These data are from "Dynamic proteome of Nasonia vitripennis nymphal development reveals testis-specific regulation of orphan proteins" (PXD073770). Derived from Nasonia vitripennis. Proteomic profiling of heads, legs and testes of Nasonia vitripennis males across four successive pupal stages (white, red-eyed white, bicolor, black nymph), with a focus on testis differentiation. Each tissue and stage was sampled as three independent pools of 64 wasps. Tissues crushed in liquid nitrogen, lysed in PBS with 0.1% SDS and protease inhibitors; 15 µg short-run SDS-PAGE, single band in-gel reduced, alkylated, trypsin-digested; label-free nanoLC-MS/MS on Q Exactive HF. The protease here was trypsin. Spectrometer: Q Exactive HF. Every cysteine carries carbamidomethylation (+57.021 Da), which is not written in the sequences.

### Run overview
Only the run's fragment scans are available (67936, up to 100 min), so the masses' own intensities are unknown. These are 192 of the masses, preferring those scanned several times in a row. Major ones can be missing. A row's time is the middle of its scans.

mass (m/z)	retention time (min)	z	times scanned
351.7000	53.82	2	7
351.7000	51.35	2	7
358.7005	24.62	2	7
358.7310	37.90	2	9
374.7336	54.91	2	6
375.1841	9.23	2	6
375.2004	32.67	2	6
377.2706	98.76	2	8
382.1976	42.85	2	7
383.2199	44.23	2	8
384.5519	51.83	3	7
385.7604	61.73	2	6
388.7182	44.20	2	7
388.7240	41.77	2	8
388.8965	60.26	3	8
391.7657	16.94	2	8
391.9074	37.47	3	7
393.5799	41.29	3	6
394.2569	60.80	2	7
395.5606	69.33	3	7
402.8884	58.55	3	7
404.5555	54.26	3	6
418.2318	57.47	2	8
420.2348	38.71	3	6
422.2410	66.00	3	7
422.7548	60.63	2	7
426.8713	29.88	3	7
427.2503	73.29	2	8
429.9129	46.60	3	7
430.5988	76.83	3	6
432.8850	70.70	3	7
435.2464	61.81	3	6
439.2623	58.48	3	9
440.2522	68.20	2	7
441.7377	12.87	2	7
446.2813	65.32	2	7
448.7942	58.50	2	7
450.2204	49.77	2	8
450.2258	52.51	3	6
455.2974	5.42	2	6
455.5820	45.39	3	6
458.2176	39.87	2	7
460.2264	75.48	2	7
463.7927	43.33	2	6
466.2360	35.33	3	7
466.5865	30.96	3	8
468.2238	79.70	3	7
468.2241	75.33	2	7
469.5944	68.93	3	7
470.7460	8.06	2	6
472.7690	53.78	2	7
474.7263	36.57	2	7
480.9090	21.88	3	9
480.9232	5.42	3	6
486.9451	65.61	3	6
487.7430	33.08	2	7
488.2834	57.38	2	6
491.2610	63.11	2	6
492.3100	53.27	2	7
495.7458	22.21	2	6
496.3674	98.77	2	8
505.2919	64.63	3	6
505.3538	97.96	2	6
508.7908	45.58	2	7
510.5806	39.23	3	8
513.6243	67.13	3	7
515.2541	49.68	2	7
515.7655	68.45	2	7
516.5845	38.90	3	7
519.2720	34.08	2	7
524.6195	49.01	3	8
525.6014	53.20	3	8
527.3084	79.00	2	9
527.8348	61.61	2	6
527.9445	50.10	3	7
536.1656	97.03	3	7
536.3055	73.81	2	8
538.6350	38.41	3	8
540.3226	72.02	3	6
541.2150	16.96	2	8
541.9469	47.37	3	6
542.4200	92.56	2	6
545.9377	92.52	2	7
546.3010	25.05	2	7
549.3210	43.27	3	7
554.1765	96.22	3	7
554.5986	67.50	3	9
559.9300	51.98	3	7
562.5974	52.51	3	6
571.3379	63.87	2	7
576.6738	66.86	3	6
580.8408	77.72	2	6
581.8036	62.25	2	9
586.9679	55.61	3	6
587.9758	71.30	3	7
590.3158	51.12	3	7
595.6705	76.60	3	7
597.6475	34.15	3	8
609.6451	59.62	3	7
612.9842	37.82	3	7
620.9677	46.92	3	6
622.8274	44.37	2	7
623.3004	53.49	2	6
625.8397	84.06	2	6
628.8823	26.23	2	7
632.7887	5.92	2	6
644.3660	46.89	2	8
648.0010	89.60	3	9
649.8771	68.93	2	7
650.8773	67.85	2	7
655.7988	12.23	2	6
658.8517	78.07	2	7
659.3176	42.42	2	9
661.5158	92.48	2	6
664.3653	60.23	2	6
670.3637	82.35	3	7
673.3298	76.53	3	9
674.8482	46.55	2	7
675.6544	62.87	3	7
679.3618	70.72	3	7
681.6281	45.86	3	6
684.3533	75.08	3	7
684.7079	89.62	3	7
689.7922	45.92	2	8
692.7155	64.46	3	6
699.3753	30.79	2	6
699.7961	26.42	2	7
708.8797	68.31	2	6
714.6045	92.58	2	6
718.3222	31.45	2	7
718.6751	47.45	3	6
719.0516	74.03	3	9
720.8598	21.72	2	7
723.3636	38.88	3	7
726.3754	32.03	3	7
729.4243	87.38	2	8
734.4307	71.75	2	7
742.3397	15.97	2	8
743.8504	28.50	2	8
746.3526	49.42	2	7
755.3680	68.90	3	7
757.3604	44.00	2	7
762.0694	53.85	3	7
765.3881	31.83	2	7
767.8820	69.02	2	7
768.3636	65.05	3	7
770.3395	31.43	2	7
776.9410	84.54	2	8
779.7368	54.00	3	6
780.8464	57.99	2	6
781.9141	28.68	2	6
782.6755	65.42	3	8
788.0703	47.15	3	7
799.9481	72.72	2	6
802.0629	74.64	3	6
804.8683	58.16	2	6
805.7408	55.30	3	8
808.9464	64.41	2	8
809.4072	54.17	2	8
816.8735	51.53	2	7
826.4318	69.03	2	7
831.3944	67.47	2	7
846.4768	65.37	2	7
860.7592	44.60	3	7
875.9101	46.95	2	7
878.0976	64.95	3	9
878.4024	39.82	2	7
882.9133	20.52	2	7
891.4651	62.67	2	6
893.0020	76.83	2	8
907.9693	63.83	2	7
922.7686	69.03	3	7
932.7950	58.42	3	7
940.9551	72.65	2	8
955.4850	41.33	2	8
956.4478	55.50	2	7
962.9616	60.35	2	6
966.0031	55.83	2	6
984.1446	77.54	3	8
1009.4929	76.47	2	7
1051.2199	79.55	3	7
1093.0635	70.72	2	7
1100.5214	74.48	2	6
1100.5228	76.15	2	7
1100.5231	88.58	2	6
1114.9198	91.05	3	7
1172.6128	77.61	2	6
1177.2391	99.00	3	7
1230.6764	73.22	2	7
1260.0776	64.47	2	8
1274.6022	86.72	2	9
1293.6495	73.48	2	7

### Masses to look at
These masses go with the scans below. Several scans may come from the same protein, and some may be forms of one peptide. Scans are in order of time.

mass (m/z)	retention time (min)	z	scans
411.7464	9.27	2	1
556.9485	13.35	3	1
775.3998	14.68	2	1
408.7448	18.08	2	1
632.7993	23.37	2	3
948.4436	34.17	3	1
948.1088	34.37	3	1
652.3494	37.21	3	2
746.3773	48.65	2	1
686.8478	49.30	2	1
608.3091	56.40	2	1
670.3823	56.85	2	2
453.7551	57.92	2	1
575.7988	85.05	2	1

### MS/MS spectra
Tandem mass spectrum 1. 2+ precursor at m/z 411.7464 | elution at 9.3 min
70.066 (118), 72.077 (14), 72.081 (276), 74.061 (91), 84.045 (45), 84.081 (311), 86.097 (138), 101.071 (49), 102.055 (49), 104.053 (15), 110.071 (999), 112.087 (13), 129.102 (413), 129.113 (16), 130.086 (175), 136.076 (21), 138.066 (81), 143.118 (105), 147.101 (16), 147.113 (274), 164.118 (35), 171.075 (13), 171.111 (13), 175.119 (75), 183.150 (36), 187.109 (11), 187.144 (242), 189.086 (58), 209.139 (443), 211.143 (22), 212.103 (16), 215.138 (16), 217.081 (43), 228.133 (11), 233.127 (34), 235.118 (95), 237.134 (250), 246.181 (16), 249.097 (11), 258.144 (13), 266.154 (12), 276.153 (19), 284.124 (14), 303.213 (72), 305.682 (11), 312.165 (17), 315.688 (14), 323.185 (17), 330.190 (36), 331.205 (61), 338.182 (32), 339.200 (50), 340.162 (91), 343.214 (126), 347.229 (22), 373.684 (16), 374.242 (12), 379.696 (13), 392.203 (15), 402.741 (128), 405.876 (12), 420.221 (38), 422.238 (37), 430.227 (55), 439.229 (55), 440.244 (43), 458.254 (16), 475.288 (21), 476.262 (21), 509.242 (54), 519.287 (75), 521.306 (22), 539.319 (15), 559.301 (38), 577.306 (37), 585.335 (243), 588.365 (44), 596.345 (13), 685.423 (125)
Top hit: HPIQTVK [very strong]
Assigned peaks:
110.071,Imm-H
129.102,y1-H2O
84.081,Imm-K-NH3
72.081,Imm-V
147.113,y1
130.086,y1-NH3
86.097,Imm-L/I
402.741,parent-H2O²⁺
343.214,y6²⁺
685.423,y6
70.066,Imm-P
235.118,b2
74.061,Imm-T
339.200,int(PIQ)
101.071,Imm-Q
84.045,Imm-Q-NH3
588.365,y5
559.301,b5-H2O
577.306,b5
330.190,b3-H2O
183.150,int(PI-CO)
347.229,y3
211.143,int(PI)
475.288,y4
476.262,b4
458.254,b4-H2O
246.181,y2
539.319,int(PIQTV)

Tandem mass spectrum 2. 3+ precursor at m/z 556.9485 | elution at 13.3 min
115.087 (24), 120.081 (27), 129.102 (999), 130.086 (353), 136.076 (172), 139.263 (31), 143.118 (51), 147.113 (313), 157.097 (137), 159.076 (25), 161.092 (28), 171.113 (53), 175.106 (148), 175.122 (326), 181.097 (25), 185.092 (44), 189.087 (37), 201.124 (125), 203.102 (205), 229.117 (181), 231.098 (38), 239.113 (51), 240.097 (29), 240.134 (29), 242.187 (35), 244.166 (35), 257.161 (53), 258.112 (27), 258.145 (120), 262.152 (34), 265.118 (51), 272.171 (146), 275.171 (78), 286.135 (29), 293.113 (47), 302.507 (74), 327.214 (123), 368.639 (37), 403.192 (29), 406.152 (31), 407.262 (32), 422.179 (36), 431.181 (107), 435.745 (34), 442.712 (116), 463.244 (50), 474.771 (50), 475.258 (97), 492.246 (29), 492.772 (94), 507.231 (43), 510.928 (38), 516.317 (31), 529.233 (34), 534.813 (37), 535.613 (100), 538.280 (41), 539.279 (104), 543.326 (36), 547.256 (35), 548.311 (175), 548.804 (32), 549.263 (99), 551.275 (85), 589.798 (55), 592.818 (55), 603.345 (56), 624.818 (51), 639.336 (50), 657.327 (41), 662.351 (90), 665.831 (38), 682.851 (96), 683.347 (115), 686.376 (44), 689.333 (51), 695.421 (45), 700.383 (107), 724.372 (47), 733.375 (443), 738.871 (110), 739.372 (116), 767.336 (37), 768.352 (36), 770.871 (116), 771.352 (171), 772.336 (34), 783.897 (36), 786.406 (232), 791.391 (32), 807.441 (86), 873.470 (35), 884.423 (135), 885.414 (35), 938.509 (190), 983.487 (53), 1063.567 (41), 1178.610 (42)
Top hit: KYEAGIEQM(ox)KAEQK [very strong]
Assigned peaks:
129.102,y1-H2O
130.086,y1-NH3
147.113,y1
136.076,Imm-Y
258.145,y2-NH3
770.871,y13²⁺
739.372,y13-CH4SO²⁺+i
738.871,y13-CH4SO²⁺
535.613,parent-CH4SO³⁺
549.263,b5
475.258,y4
662.351,b6
551.275,parent-NH3³⁺
275.171,y2
603.345,y5
592.818,y11-CH4SO²⁺
257.161,y2-H2O
624.818,y11²⁺
689.333,y12²⁺
791.391,b7
403.192,b3-H2O
492.246,b4

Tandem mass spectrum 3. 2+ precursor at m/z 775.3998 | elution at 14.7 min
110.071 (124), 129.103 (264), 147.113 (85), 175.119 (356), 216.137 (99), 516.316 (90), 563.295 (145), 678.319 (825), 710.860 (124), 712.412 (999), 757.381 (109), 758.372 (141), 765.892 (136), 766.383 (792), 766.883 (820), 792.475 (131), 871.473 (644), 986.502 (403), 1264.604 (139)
Top hit: KRYDDQLAQQQR via the M+1 peak [strong]
Assigned peaks:
678.319,b5
766.883,parent-NH3²⁺+i
766.383,parent-NH3²⁺
871.473,y7
986.502,y8
175.119,y1
563.295,b4
1264.604,y10
765.892,parent-H2O²⁺
710.860,y11²⁺

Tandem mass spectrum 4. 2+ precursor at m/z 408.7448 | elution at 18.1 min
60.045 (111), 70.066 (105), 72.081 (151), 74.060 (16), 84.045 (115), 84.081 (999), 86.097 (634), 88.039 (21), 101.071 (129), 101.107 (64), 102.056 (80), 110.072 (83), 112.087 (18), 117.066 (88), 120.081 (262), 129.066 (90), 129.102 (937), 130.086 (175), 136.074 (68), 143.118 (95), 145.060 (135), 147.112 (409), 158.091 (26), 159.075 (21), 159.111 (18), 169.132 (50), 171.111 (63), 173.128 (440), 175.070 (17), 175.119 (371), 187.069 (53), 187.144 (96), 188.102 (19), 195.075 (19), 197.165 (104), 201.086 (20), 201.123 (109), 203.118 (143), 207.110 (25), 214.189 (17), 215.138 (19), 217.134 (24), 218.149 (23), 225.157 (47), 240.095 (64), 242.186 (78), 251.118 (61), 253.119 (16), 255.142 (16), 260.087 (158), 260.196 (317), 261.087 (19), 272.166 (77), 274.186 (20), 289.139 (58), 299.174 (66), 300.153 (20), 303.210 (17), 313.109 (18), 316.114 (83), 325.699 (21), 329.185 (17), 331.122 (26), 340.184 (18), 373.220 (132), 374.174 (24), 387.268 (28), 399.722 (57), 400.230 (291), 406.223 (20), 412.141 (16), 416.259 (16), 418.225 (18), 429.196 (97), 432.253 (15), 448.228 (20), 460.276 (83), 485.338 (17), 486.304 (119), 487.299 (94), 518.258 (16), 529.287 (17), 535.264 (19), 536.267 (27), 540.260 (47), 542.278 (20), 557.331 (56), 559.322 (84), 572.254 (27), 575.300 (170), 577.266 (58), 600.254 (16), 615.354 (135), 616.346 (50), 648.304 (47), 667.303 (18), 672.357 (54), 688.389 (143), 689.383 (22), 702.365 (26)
Top hit: KLDAELK [strong]
Assigned peaks:
84.081,Imm-K-NH3
129.102,y1-H2O
86.097,Imm-L/I
147.112,y1
260.196,y2
400.230,parent-NH3²⁺
130.086,y1-NH3
575.300,y5
688.389,y6
84.045,Imm-E-H2O
429.196,int(LDAE)
316.114,int(DAE)
460.276,y4
102.056,Imm-E
242.186,b2
101.107,a1
225.157,b2-NH3
540.260,b5-NH3
88.039,Imm-D
300.153,int(LDA)
340.184,b3-NH3
214.189,a2
Likely interfering peptide: SGDALTPR, 2+, precursor 408.71. Ions: b2 145.060, y1 175.119, b3 260.087, b4 331.122, y3 373.220, y4 486.304

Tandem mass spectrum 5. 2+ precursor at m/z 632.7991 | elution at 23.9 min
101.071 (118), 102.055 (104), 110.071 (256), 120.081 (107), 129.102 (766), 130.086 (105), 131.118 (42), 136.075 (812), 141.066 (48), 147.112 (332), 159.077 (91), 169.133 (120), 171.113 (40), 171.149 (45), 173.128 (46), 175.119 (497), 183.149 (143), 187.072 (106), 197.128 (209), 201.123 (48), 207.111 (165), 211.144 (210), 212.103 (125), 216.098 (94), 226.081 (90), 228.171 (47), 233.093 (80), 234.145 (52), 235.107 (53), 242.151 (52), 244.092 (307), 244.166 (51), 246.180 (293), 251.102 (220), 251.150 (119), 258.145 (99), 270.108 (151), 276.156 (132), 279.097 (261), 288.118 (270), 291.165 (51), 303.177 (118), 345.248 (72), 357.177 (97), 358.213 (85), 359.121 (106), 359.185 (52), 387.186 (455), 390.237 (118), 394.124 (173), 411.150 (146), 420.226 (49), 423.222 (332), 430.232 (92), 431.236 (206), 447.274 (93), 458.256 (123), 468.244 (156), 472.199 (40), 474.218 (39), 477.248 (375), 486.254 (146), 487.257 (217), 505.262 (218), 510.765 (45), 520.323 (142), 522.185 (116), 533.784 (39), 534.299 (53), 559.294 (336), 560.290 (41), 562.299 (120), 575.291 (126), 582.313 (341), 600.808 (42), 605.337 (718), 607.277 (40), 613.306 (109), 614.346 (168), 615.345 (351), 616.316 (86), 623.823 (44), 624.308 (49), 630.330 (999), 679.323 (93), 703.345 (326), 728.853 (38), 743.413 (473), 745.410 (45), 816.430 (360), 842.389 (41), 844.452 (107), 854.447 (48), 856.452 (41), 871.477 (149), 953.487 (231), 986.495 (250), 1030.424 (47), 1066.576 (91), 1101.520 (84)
Top hit: YDDQLAQQQR [very strong]
Assigned peaks:
630.330,y5
136.075,Imm-Y
175.119,y1
743.413,y6
559.294,y4
279.097,b2
986.495,y8
251.102,a2
431.236,y3
394.124,b3
871.477,y7
303.177,y2
101.071,Imm-Q
522.185,b4
613.306,y5-NH3
359.121,int(DDQ)
357.177,int(DQL)
1101.520,y9
854.447,y7-NH3
Likely interfering peptide: VPIHLQSAQNR, 2+, precursor 631.85. Ions: b2 197.128, b4 447.274, y5 575.291, y6 703.345, y7 816.430, y8 953.487, y9 1066.576

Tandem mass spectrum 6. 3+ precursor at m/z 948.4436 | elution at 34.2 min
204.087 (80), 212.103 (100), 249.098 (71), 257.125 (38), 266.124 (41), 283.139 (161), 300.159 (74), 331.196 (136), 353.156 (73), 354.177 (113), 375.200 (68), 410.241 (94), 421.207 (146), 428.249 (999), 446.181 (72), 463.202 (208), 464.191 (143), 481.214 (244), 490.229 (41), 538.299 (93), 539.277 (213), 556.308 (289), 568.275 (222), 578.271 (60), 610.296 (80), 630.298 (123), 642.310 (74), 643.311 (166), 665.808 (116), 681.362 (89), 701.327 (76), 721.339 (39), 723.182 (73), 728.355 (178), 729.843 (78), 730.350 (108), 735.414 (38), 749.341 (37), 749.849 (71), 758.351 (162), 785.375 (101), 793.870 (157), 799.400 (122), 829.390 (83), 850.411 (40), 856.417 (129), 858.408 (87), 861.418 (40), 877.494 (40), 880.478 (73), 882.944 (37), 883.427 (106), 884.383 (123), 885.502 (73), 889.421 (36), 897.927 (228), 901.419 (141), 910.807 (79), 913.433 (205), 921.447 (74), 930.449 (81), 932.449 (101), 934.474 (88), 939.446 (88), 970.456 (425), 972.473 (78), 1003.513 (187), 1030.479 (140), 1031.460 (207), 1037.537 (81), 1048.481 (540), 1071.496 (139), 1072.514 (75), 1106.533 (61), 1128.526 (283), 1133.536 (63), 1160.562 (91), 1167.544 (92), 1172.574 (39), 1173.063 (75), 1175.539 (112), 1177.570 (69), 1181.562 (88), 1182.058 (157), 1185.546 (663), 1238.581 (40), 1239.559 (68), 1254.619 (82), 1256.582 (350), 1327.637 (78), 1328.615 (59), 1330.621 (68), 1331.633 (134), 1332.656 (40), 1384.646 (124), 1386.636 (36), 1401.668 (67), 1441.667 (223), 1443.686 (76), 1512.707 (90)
Top hit: QHSQPPPEFPGGAAGGAAGGTGGGAGDQPPSK via the M+1 peak [very strong]
Assigned peaks:
428.249,y4
1185.546,y14
1048.481,b9
970.456,y11
1256.582,y15
556.308,y5
1128.526,y13
481.214,b4
897.927,y23²⁺
1441.667,y18
568.275,int(PPPEF)
539.277,y5-NH3
463.202,b4-H2O
1031.460,b9-NH3
913.433,y10
728.355,y7
758.351,b16²⁺
283.139,int(PGGA)
793.870,b17²⁺
1182.058,y28²⁺+i
421.207,int(PPPE)
464.191,b4-NH3
901.419,b8
1030.479,b9-H2O
1071.496,y12
331.196,y3
1331.633,b13+i
856.417,y9
1384.646,y17
630.298,b12²⁺
884.383,b8-NH3
799.400,y8
665.808,b13²⁺
354.177,int(PGGAA)
730.350,b15²⁺+i
212.103,int(PGG)
410.241,y4-H2O
538.299,y5-H2O
1167.544,y14-H2O
1512.707,y19
1181.562,y28²⁺
829.390,b18²⁺
1327.637,y16
729.843,b15²⁺
701.327,b14²⁺
1173.063,y28-NH3²⁺
353.156,b3
749.849,b16-NH3²⁺
249.098,b2-NH3
1239.559,y15-NH3
1330.621,b13
1401.668,b14
578.271,b5
266.124,b2
1238.581,y15-H2O
721.339,y18²⁺
257.125,int(GGAA)
749.341,b16-H2O²⁺
889.421,y23-NH3²⁺

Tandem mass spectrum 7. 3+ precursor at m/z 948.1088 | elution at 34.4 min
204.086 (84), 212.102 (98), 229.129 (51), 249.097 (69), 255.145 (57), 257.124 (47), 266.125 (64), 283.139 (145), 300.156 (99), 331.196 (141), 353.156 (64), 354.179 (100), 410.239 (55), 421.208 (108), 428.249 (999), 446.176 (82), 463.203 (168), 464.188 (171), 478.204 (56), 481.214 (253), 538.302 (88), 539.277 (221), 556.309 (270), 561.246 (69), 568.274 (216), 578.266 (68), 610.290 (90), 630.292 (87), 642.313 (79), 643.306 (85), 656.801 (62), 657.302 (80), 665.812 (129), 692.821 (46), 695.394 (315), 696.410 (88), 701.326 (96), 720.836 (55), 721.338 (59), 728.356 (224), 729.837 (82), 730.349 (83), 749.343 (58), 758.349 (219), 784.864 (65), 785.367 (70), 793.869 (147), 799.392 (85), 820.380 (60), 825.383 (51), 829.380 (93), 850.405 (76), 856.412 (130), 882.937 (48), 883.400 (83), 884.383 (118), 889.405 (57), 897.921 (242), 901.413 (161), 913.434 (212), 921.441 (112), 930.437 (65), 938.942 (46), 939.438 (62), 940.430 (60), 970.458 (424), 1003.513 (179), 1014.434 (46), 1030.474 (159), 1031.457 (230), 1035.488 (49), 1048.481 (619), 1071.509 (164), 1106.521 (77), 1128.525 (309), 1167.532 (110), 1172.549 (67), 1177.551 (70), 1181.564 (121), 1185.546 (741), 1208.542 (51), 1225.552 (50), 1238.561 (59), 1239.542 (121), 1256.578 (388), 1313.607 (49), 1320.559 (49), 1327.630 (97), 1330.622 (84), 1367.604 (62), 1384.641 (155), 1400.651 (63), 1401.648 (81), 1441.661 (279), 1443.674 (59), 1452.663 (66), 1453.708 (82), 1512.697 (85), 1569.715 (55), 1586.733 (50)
Top hit: QHSQPPPEFPGGAAGGAAGGTGGGAGDQPPSK [very strong]
Assigned peaks:
428.249,y4
1185.546,y14
1048.481,b9
970.458,y11
1256.578,y15
1128.525,y13
1441.661,y18
556.309,y5
481.214,b4
897.921,y23²⁺
1031.457,b9-NH3
728.356,y7
539.277,y5-NH3
758.349,b16²⁺
568.274,int(PPPEF)
913.434,y10
464.188,b4-NH3
463.203,b4-H2O
1071.509,y12
901.413,b8
1030.474,b9-H2O
1384.641,y17
793.869,b17²⁺
283.139,int(PGGA)
331.196,y3
856.412,y9
665.812,b13²⁺
1181.564,y28²⁺
884.383,b8-NH3
1167.532,y14-H2O
421.208,int(PPPE)
354.179,int(PGGAA)
212.102,int(PGG)
1327.630,y16
701.326,b14²⁺
829.380,b18²⁺
538.302,y5-H2O
630.292,b12²⁺
799.392,y8
1512.697,y19
1330.622,b13
883.400,b8-H2O
729.837,b15²⁺
1401.648,b14
657.302,b6-H2O
785.367,b17-H2O²⁺+i
561.246,b5-NH3
249.097,b2-NH3
578.266,b5
1172.549,y28-H2O²⁺
784.864,b17-H2O²⁺
353.156,b3
266.125,b2
1367.604,y17-NH3
656.801,b13-H2O²⁺
820.380,b18-H2O²⁺
721.338,y18²⁺
1238.561,y15-H2O
749.343,b16-H2O²⁺
889.405,y23-NH3²⁺
410.239,y4-H2O
1569.715,b17-NH3
720.836,b15-H2O²⁺
1586.733,b17
257.124,int(GGAA)
692.821,y17²⁺

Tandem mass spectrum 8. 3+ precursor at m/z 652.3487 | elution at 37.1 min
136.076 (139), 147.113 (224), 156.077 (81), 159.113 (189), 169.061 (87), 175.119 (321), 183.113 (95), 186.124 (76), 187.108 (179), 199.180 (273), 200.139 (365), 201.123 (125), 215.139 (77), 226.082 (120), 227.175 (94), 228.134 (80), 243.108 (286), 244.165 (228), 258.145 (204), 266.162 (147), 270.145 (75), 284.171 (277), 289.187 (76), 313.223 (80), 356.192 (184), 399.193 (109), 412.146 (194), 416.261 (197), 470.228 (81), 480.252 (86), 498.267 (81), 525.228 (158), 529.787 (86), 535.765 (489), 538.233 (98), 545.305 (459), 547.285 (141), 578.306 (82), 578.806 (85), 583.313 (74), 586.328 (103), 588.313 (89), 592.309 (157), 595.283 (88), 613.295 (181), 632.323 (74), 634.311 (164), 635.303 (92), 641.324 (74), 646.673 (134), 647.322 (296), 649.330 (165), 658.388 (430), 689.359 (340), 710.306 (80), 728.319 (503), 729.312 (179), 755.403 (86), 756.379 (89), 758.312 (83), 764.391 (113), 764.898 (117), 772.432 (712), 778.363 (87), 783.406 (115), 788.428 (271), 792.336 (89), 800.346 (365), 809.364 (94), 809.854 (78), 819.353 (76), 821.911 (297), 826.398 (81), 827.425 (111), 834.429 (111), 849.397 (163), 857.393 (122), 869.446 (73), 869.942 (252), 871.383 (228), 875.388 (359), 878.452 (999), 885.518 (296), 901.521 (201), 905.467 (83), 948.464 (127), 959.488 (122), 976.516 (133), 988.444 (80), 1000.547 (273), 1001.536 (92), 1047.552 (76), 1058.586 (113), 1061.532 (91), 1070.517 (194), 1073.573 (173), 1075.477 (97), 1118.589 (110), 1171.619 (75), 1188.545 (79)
Top hit: AKIDRENQDLNLEQIR [very strong]
Assigned peaks:
878.452,y14²⁺
772.432,y6
535.765,b9²⁺
545.305,y4
658.388,y5
200.139,b2
175.119,y1
821.911,y13²⁺
885.518,y7
1000.547,y8
869.942,y14-NH3²⁺
416.261,y3
1070.517,b9
649.330,b11²⁺
592.309,b10²⁺
646.673,parent-NH3³⁺
764.898,y12²⁺+i
764.391,y12²⁺
834.429,b14²⁺
183.113,b2-NH3
755.403,y6-NH3
313.223,b3
869.446,y14-H2O²⁺
Likely interfering peptide: SVAAAQM(ox)ELVAAK, 2+, precursor 652.85. Ions: y1 147.113, b2 187.108, b3 258.145, y3 289.187, y9 976.516, y10 1047.552, y11 1118.589

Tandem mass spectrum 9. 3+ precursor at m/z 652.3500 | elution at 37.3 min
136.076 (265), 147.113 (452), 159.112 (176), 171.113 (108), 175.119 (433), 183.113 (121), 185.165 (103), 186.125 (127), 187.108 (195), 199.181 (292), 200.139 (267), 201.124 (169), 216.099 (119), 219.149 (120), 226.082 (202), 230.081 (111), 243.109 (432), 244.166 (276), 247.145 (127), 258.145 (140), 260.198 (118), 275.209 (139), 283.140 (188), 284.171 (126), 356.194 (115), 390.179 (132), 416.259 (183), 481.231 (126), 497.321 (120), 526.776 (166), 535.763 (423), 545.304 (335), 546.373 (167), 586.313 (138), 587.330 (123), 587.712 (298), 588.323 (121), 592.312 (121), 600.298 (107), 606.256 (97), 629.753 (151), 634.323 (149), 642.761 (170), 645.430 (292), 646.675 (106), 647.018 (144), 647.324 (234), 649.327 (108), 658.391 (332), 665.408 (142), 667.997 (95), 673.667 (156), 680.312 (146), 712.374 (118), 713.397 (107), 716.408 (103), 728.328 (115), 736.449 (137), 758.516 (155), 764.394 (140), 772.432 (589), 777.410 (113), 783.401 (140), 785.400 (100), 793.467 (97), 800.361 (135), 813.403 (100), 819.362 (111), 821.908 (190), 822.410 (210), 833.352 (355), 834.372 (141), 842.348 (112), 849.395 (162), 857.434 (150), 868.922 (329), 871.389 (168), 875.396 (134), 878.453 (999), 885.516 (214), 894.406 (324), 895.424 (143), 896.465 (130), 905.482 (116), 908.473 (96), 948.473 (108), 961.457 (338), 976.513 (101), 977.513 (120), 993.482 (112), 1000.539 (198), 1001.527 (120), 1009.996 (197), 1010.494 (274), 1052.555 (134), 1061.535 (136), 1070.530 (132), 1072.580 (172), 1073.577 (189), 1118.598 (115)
Same precursor as scan 8 and at about the same time. Shared peaks include scan 8's y4, y5, y6, y7, y8, y12²⁺, y13²⁺ and y14²⁺.
Top hit: AKIDRENQDLNLEQIR [very strong]
Assigned peaks:
878.453,y14²⁺
772.432,y6
175.119,y1
535.763,b9²⁺
545.304,y4
658.391,y5
200.139,b2
885.516,y7
822.410,y13²⁺+i
1000.539,y8
821.908,y13²⁺
416.259,y3
764.394,y12²⁺
1070.530,b9
284.171,b5-NH3²⁺
592.312,b10²⁺
183.113,b2-NH3
649.327,b11²⁺
713.397,b6
646.675,parent-NH3³⁺
813.403,y13-NH3²⁺

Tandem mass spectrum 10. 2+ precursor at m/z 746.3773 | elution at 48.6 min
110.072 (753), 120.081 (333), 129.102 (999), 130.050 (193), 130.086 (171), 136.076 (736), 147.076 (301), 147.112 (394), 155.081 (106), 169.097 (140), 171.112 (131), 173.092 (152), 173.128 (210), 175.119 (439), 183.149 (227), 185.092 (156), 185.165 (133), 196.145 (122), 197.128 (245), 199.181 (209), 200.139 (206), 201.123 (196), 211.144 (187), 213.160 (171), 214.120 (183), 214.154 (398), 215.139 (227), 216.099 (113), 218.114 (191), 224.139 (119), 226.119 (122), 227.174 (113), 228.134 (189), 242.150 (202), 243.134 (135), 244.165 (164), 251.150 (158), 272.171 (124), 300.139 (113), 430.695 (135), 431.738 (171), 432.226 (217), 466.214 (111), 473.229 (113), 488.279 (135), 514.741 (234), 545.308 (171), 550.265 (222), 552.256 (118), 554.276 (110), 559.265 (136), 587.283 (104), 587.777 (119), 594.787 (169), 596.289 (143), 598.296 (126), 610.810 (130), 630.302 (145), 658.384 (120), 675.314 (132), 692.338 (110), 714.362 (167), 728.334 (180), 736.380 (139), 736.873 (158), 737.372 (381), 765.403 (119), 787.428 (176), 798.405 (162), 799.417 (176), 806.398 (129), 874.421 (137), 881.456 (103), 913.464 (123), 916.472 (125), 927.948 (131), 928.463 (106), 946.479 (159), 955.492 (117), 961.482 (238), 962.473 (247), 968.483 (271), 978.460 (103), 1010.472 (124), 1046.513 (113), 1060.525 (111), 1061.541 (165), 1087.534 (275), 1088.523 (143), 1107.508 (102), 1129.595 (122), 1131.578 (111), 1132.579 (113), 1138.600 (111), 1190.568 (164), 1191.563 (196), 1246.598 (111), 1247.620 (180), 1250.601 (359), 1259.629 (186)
Top hit: QLYGNEEIIQER [very strong]
Assigned peaks:
136.076,Imm-Y
175.119,y1
214.154,a2
737.372,parent-H2O²⁺
1250.601,y10
1087.534,y9
432.226,y3
242.150,b2
787.428,y6
545.308,y4
916.472,y7
658.384,y5
224.139,b2-H2O
1060.525,b9

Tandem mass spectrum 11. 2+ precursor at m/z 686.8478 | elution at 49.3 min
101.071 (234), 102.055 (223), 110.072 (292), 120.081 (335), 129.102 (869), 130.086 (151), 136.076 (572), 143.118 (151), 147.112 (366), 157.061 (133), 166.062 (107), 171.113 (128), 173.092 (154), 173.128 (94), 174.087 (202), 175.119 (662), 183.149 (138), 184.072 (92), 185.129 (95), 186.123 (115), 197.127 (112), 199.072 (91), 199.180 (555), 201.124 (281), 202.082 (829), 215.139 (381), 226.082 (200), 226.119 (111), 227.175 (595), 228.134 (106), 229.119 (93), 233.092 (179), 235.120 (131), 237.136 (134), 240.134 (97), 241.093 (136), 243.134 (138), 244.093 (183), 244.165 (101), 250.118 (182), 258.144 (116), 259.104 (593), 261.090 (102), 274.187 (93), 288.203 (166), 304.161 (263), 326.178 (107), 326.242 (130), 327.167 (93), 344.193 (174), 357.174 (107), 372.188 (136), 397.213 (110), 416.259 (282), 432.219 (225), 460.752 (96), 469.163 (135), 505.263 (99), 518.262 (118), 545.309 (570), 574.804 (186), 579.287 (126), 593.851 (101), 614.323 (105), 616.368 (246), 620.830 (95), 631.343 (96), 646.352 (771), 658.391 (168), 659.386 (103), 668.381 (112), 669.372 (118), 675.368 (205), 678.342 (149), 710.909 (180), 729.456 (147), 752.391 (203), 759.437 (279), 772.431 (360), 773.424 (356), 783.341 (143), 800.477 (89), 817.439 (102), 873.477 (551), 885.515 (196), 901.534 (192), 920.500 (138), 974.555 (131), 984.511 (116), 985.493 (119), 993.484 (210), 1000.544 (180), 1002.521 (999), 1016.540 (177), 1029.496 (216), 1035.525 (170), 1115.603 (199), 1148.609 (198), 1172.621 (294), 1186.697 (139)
Top hit: ENQDLNLEQIR via the M+1 peak [very strong]
Assigned peaks:
175.119,y1
545.309,y4
772.431,y6
416.259,y3
101.071,Imm-Q
102.055,a1
226.082,b2-H2O
885.515,y7
244.093,b2
1000.544,y8
658.391,y5
288.203,y2
469.163,b4-H2O

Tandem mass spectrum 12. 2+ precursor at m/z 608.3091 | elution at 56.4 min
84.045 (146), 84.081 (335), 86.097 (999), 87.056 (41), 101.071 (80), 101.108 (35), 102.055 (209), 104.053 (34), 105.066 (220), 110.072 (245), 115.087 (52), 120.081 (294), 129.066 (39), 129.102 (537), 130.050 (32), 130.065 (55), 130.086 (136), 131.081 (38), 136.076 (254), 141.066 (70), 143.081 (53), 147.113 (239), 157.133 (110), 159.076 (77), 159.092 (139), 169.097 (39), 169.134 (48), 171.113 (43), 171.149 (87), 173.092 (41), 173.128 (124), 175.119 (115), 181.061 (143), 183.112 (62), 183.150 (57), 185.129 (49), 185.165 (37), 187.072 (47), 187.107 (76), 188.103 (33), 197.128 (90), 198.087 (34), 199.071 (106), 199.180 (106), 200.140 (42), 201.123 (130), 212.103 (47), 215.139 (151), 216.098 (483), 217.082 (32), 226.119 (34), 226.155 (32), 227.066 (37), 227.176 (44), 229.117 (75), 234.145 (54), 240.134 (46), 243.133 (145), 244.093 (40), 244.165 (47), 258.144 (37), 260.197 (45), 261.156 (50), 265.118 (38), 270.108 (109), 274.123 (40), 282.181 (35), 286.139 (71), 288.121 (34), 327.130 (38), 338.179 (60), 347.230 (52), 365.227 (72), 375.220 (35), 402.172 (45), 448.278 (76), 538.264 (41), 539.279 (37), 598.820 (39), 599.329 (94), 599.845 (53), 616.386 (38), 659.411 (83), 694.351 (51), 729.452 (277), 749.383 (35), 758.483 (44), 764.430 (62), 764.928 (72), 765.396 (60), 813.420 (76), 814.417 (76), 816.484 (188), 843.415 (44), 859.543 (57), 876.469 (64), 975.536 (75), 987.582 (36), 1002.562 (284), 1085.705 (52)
Top hit: unassigned

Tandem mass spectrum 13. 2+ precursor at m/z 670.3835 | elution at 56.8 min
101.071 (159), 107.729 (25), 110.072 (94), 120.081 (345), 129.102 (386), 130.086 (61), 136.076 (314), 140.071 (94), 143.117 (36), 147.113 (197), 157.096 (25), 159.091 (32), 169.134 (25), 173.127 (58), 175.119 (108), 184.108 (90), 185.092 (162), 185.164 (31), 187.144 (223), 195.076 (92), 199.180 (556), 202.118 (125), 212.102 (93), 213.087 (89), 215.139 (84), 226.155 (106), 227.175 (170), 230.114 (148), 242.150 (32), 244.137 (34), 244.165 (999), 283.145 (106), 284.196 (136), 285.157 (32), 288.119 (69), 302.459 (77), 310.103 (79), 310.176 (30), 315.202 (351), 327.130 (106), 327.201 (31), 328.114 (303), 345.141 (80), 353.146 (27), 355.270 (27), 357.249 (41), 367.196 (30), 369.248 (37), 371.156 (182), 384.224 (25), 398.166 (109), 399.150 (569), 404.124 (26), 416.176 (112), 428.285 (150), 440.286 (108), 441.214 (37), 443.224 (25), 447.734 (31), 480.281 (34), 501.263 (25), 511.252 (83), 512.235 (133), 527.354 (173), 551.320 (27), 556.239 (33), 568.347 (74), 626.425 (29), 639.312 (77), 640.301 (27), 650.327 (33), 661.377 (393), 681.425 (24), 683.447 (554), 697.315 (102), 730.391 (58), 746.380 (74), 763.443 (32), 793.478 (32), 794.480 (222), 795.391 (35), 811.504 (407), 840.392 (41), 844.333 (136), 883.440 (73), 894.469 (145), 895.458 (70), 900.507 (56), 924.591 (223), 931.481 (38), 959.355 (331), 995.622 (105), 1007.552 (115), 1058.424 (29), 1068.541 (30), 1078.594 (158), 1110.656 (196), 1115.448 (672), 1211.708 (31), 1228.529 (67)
Top hit: QTDALQGVVLAPK [very strong]
Assigned peaks:
244.165,y2
399.150,b4-NH3
683.447,y7
811.504,y8
661.377,parent-H2O²⁺
129.102,y1-H2O
315.202,y3
328.114,b3-NH3
924.591,y9
794.480,y8-NH3
147.113,y1
1110.656,y11
527.354,y5
101.071,a1
1078.594,b11-H2O
428.285,y4
230.114,b2
894.469,b9-H2O
512.235,b5-NH3
202.118,a2
1007.552,b10-H2O
416.176,b4
398.166,b4-H2O
327.130,b3-H2O
226.155,y2-H2O
995.622,y10
697.315,b7-NH3
212.102,b2-H2O
213.087,b2-NH3
511.252,b5-H2O
345.141,b3
639.312,b6-H2O
895.458,b9-NH3
288.119,int(TDA)
130.086,y1-NH3
369.248,int(GVVL)
795.391,b8-H2O
285.157,int(QGV)
242.150,int(LQ)
1211.708,y12
626.425,y6
640.301,b6-NH3
384.224,int(QGVV)
157.096,int(GV)
Likely interfering peptide: LLGVDCQDMYK, 2+, precursor 671.31. Ions: b2 227.175, b3 284.196, y2 310.176, y3 441.214, y6 844.333, y7 959.355, y8 1058.424, y9 1115.448, y10 1228.529

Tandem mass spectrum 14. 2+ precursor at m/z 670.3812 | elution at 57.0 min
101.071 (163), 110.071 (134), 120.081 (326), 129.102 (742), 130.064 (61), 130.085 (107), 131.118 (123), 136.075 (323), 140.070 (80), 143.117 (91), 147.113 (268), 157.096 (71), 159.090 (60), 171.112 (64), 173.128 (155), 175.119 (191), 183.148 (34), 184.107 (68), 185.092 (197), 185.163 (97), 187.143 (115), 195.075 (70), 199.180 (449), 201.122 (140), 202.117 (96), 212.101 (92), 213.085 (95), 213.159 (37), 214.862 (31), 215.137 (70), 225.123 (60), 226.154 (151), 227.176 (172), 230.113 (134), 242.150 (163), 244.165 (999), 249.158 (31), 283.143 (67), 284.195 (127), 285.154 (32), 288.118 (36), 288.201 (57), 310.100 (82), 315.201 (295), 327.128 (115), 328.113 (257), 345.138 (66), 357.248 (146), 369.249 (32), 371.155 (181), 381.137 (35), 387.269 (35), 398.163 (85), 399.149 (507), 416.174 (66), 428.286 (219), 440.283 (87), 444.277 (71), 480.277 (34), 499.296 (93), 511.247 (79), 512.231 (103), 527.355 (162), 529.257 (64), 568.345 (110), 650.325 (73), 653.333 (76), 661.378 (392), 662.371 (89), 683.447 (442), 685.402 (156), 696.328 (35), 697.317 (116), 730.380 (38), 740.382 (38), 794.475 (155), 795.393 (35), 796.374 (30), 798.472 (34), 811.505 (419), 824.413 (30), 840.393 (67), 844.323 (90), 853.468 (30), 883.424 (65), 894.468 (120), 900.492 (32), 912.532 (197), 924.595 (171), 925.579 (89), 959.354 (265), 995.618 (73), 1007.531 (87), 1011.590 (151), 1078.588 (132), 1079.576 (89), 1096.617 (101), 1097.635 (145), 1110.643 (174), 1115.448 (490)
The same precursor as scan 13 and at about the same time. Shared peaks include scan 13's y3, y4, y5, y7, y8, y9, y10 and y11.
Top hit: QTDALQGVVLAPK [very strong]
Assigned peaks:
244.165,y2
129.102,y1-H2O
399.149,b4-NH3
683.447,y7
811.505,y8
661.378,parent-H2O²⁺
315.201,y3
147.113,y1
328.113,b3-NH3
428.286,y4
1110.643,y11
924.595,y9
101.071,a1
242.150,int(LQ)
527.355,y5
794.475,y8-NH3
226.154,y2-H2O
230.113,b2
1078.588,b11-H2O
284.195,int(VLA)
894.468,b9-H2O
697.317,b7-NH3
327.128,b3-H2O
130.085,y1-NH3
512.231,b5-NH3
1096.617,b11
185.163,int(VL-CO)
202.117,a2
213.085,b2-NH3
212.101,b2-H2O
1079.576,b11-NH3
398.163,b4-H2O
511.247,b5-H2O
995.618,y10
157.096,int(GV)
345.138,b3
416.174,b4
529.257,b5
213.159,int(VL)
288.118,int(TDA)
696.328,b7-H2O
795.393,b8-H2O
369.249,int(GVVL)
285.154,int(QGV)
796.374,b8-NH3

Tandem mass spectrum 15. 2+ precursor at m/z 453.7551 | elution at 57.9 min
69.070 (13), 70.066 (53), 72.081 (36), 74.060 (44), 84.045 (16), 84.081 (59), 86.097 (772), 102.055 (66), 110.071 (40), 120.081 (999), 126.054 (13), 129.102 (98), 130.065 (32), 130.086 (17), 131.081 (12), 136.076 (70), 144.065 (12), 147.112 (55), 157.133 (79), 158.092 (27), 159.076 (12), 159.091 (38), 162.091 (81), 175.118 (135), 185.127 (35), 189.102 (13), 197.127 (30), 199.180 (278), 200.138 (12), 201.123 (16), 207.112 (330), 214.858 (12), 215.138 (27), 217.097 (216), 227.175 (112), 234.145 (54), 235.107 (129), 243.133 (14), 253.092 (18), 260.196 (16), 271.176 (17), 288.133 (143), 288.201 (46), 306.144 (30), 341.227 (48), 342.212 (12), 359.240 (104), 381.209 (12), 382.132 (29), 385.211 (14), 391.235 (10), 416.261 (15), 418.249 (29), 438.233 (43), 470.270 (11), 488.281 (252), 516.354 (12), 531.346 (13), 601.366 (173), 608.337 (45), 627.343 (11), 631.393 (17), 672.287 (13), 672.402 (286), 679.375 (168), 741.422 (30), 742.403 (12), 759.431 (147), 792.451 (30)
Top hit: FSALEALR [very strong]
Assigned peaks:
120.081,Imm-F
86.097,Imm-L/I
207.112,a2
672.402,y6
488.281,y4
217.097,b2-H2O
601.366,y5
759.431,y7
288.133,b3-H2O
175.118,y1
235.107,b2
359.240,y3
157.133,int(AL-CO)
102.055,Imm-E
341.227,y3-H2O
288.201,y2
185.127,int(AL)
306.144,b3
741.422,y7-H2O
215.138,int(LE-CO)
158.092,y1-NH3
271.176,y2-NH3
84.045,Imm-E-H2O
243.133,int(LE)
742.403,y7-NH3
159.076,int(SA)
342.212,y3-NH3
131.081,int(SA-CO)
470.270,y4-H2O

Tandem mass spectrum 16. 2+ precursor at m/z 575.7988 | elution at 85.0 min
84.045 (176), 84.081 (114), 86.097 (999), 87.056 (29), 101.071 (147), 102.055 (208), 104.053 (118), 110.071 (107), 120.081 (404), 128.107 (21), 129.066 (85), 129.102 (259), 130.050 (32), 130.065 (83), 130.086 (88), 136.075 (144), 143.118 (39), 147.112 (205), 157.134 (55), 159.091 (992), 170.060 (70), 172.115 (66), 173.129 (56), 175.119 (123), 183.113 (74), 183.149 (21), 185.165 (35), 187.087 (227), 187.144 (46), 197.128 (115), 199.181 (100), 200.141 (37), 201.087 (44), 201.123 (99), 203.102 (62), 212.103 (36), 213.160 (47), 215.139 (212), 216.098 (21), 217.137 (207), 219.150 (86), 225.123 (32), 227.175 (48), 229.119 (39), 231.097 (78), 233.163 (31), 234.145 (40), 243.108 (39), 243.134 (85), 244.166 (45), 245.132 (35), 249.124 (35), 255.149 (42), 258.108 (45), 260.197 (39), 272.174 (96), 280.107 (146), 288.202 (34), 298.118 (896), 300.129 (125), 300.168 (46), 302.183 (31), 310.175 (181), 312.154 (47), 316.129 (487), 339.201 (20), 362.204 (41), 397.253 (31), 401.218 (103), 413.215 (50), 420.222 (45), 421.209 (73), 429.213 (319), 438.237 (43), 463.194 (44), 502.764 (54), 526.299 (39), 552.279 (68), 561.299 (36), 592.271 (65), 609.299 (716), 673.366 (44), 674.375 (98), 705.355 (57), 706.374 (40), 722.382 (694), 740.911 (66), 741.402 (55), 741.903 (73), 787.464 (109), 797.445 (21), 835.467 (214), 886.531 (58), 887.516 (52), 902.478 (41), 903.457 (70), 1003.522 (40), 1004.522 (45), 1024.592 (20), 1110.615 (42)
Top hit: (ac)-SWLLGNQYK [very strong]
Assigned peaks:
86.097,Imm-L/I
159.091,Imm-W
298.118,b2-H2O
609.299,y5
722.382,y6
316.129,b2
429.213,b3
129.102,y1-H2O
835.467,y7
102.055,a1
147.112,y1
310.175,y2
84.045,Imm-Q-NH3
101.071,Imm-Q
136.075,Imm-Y
300.129,int(GNQ)
84.081,Imm-K-NH3
401.218,a3
199.181,int(LL-CO)
272.174,int(WL-CO)
130.086,y1-NH3
421.209,y3-NH3
552.279,y4
592.271,y5-NH3
705.355,y6-NH3
502.764,y8-NH3²⁺
413.215,int(LGNQ)
227.175,int(LL)
300.168,int(WL)
1004.522,y8-NH3
420.222,y3-H2O
463.194,int(GNQY)
438.237,y3
243.108,int(NQ)
130.050,b1
87.056,Imm-N

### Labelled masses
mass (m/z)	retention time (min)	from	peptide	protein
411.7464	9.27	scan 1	HPIQTVK	AAA+ ATPase domain-containing protein (A0A7M7G5H3)
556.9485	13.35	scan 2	KYEAGIEQM(ox)KAEQK	AAA+ ATPase domain-containing protein (A0A7M7G5H3)
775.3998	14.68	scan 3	KRYDDQLAQQQR via the M+1 peak	AAA+ ATPase domain-containing protein (A0A7M7G5H3)
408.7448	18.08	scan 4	KLDAELK	AAA+ ATPase domain-containing protein (A0A7M7G5H3)
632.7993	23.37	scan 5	YDDQLAQQQR	AAA+ ATPase domain-containing protein (A0A7M7G5H3)
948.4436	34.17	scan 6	QHSQPPPEFPGGAAGGAAGGTGGGAGDQPPSK via the M+1 peak	AAA+ ATPase domain-containing protein (A0A7M7G5H3)
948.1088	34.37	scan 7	QHSQPPPEFPGGAAGGAAGGTGGGAGDQPPSK	AAA+ ATPase domain-containing protein (A0A7M7G5H3)
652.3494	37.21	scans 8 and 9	AKIDRENQDLNLEQIR	AAA+ ATPase domain-containing protein (A0A7M7G5H3)
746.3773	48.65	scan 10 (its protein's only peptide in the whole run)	QLYGNEEIIQER	CTP synthase (A0A7M6UN51) (rests on one peptide)
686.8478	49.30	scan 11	ENQDLNLEQIR via the M+1 peak	AAA+ ATPase domain-containing protein (A0A7M7G5H3)
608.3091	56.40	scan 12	unknown	-
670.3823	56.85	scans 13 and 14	QTDALQGVVLAPK	AAA+ ATPase domain-containing protein (A0A7M7G5H3)
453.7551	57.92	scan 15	FSALEALR	AAA+ ATPase domain-containing protein (A0A7M7G5H3)
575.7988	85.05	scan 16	(ac)-SWLLGNQYK	AAA+ ATPase domain-containing protein (A0A7M7G5H3)

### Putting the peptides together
- Scans 1, 2, 3, 4, 5, 6, 7, 8, 9, 11, 13, 14, 15 and 16: 11 peptides of AAA+ ATPase domain-containing protein (100121271, A0A7M7G5H3). These scans cover residues 2-42, 98-111, 142-153, 191-197, 200-215, 294-308 and 314-326 of its 621 residues.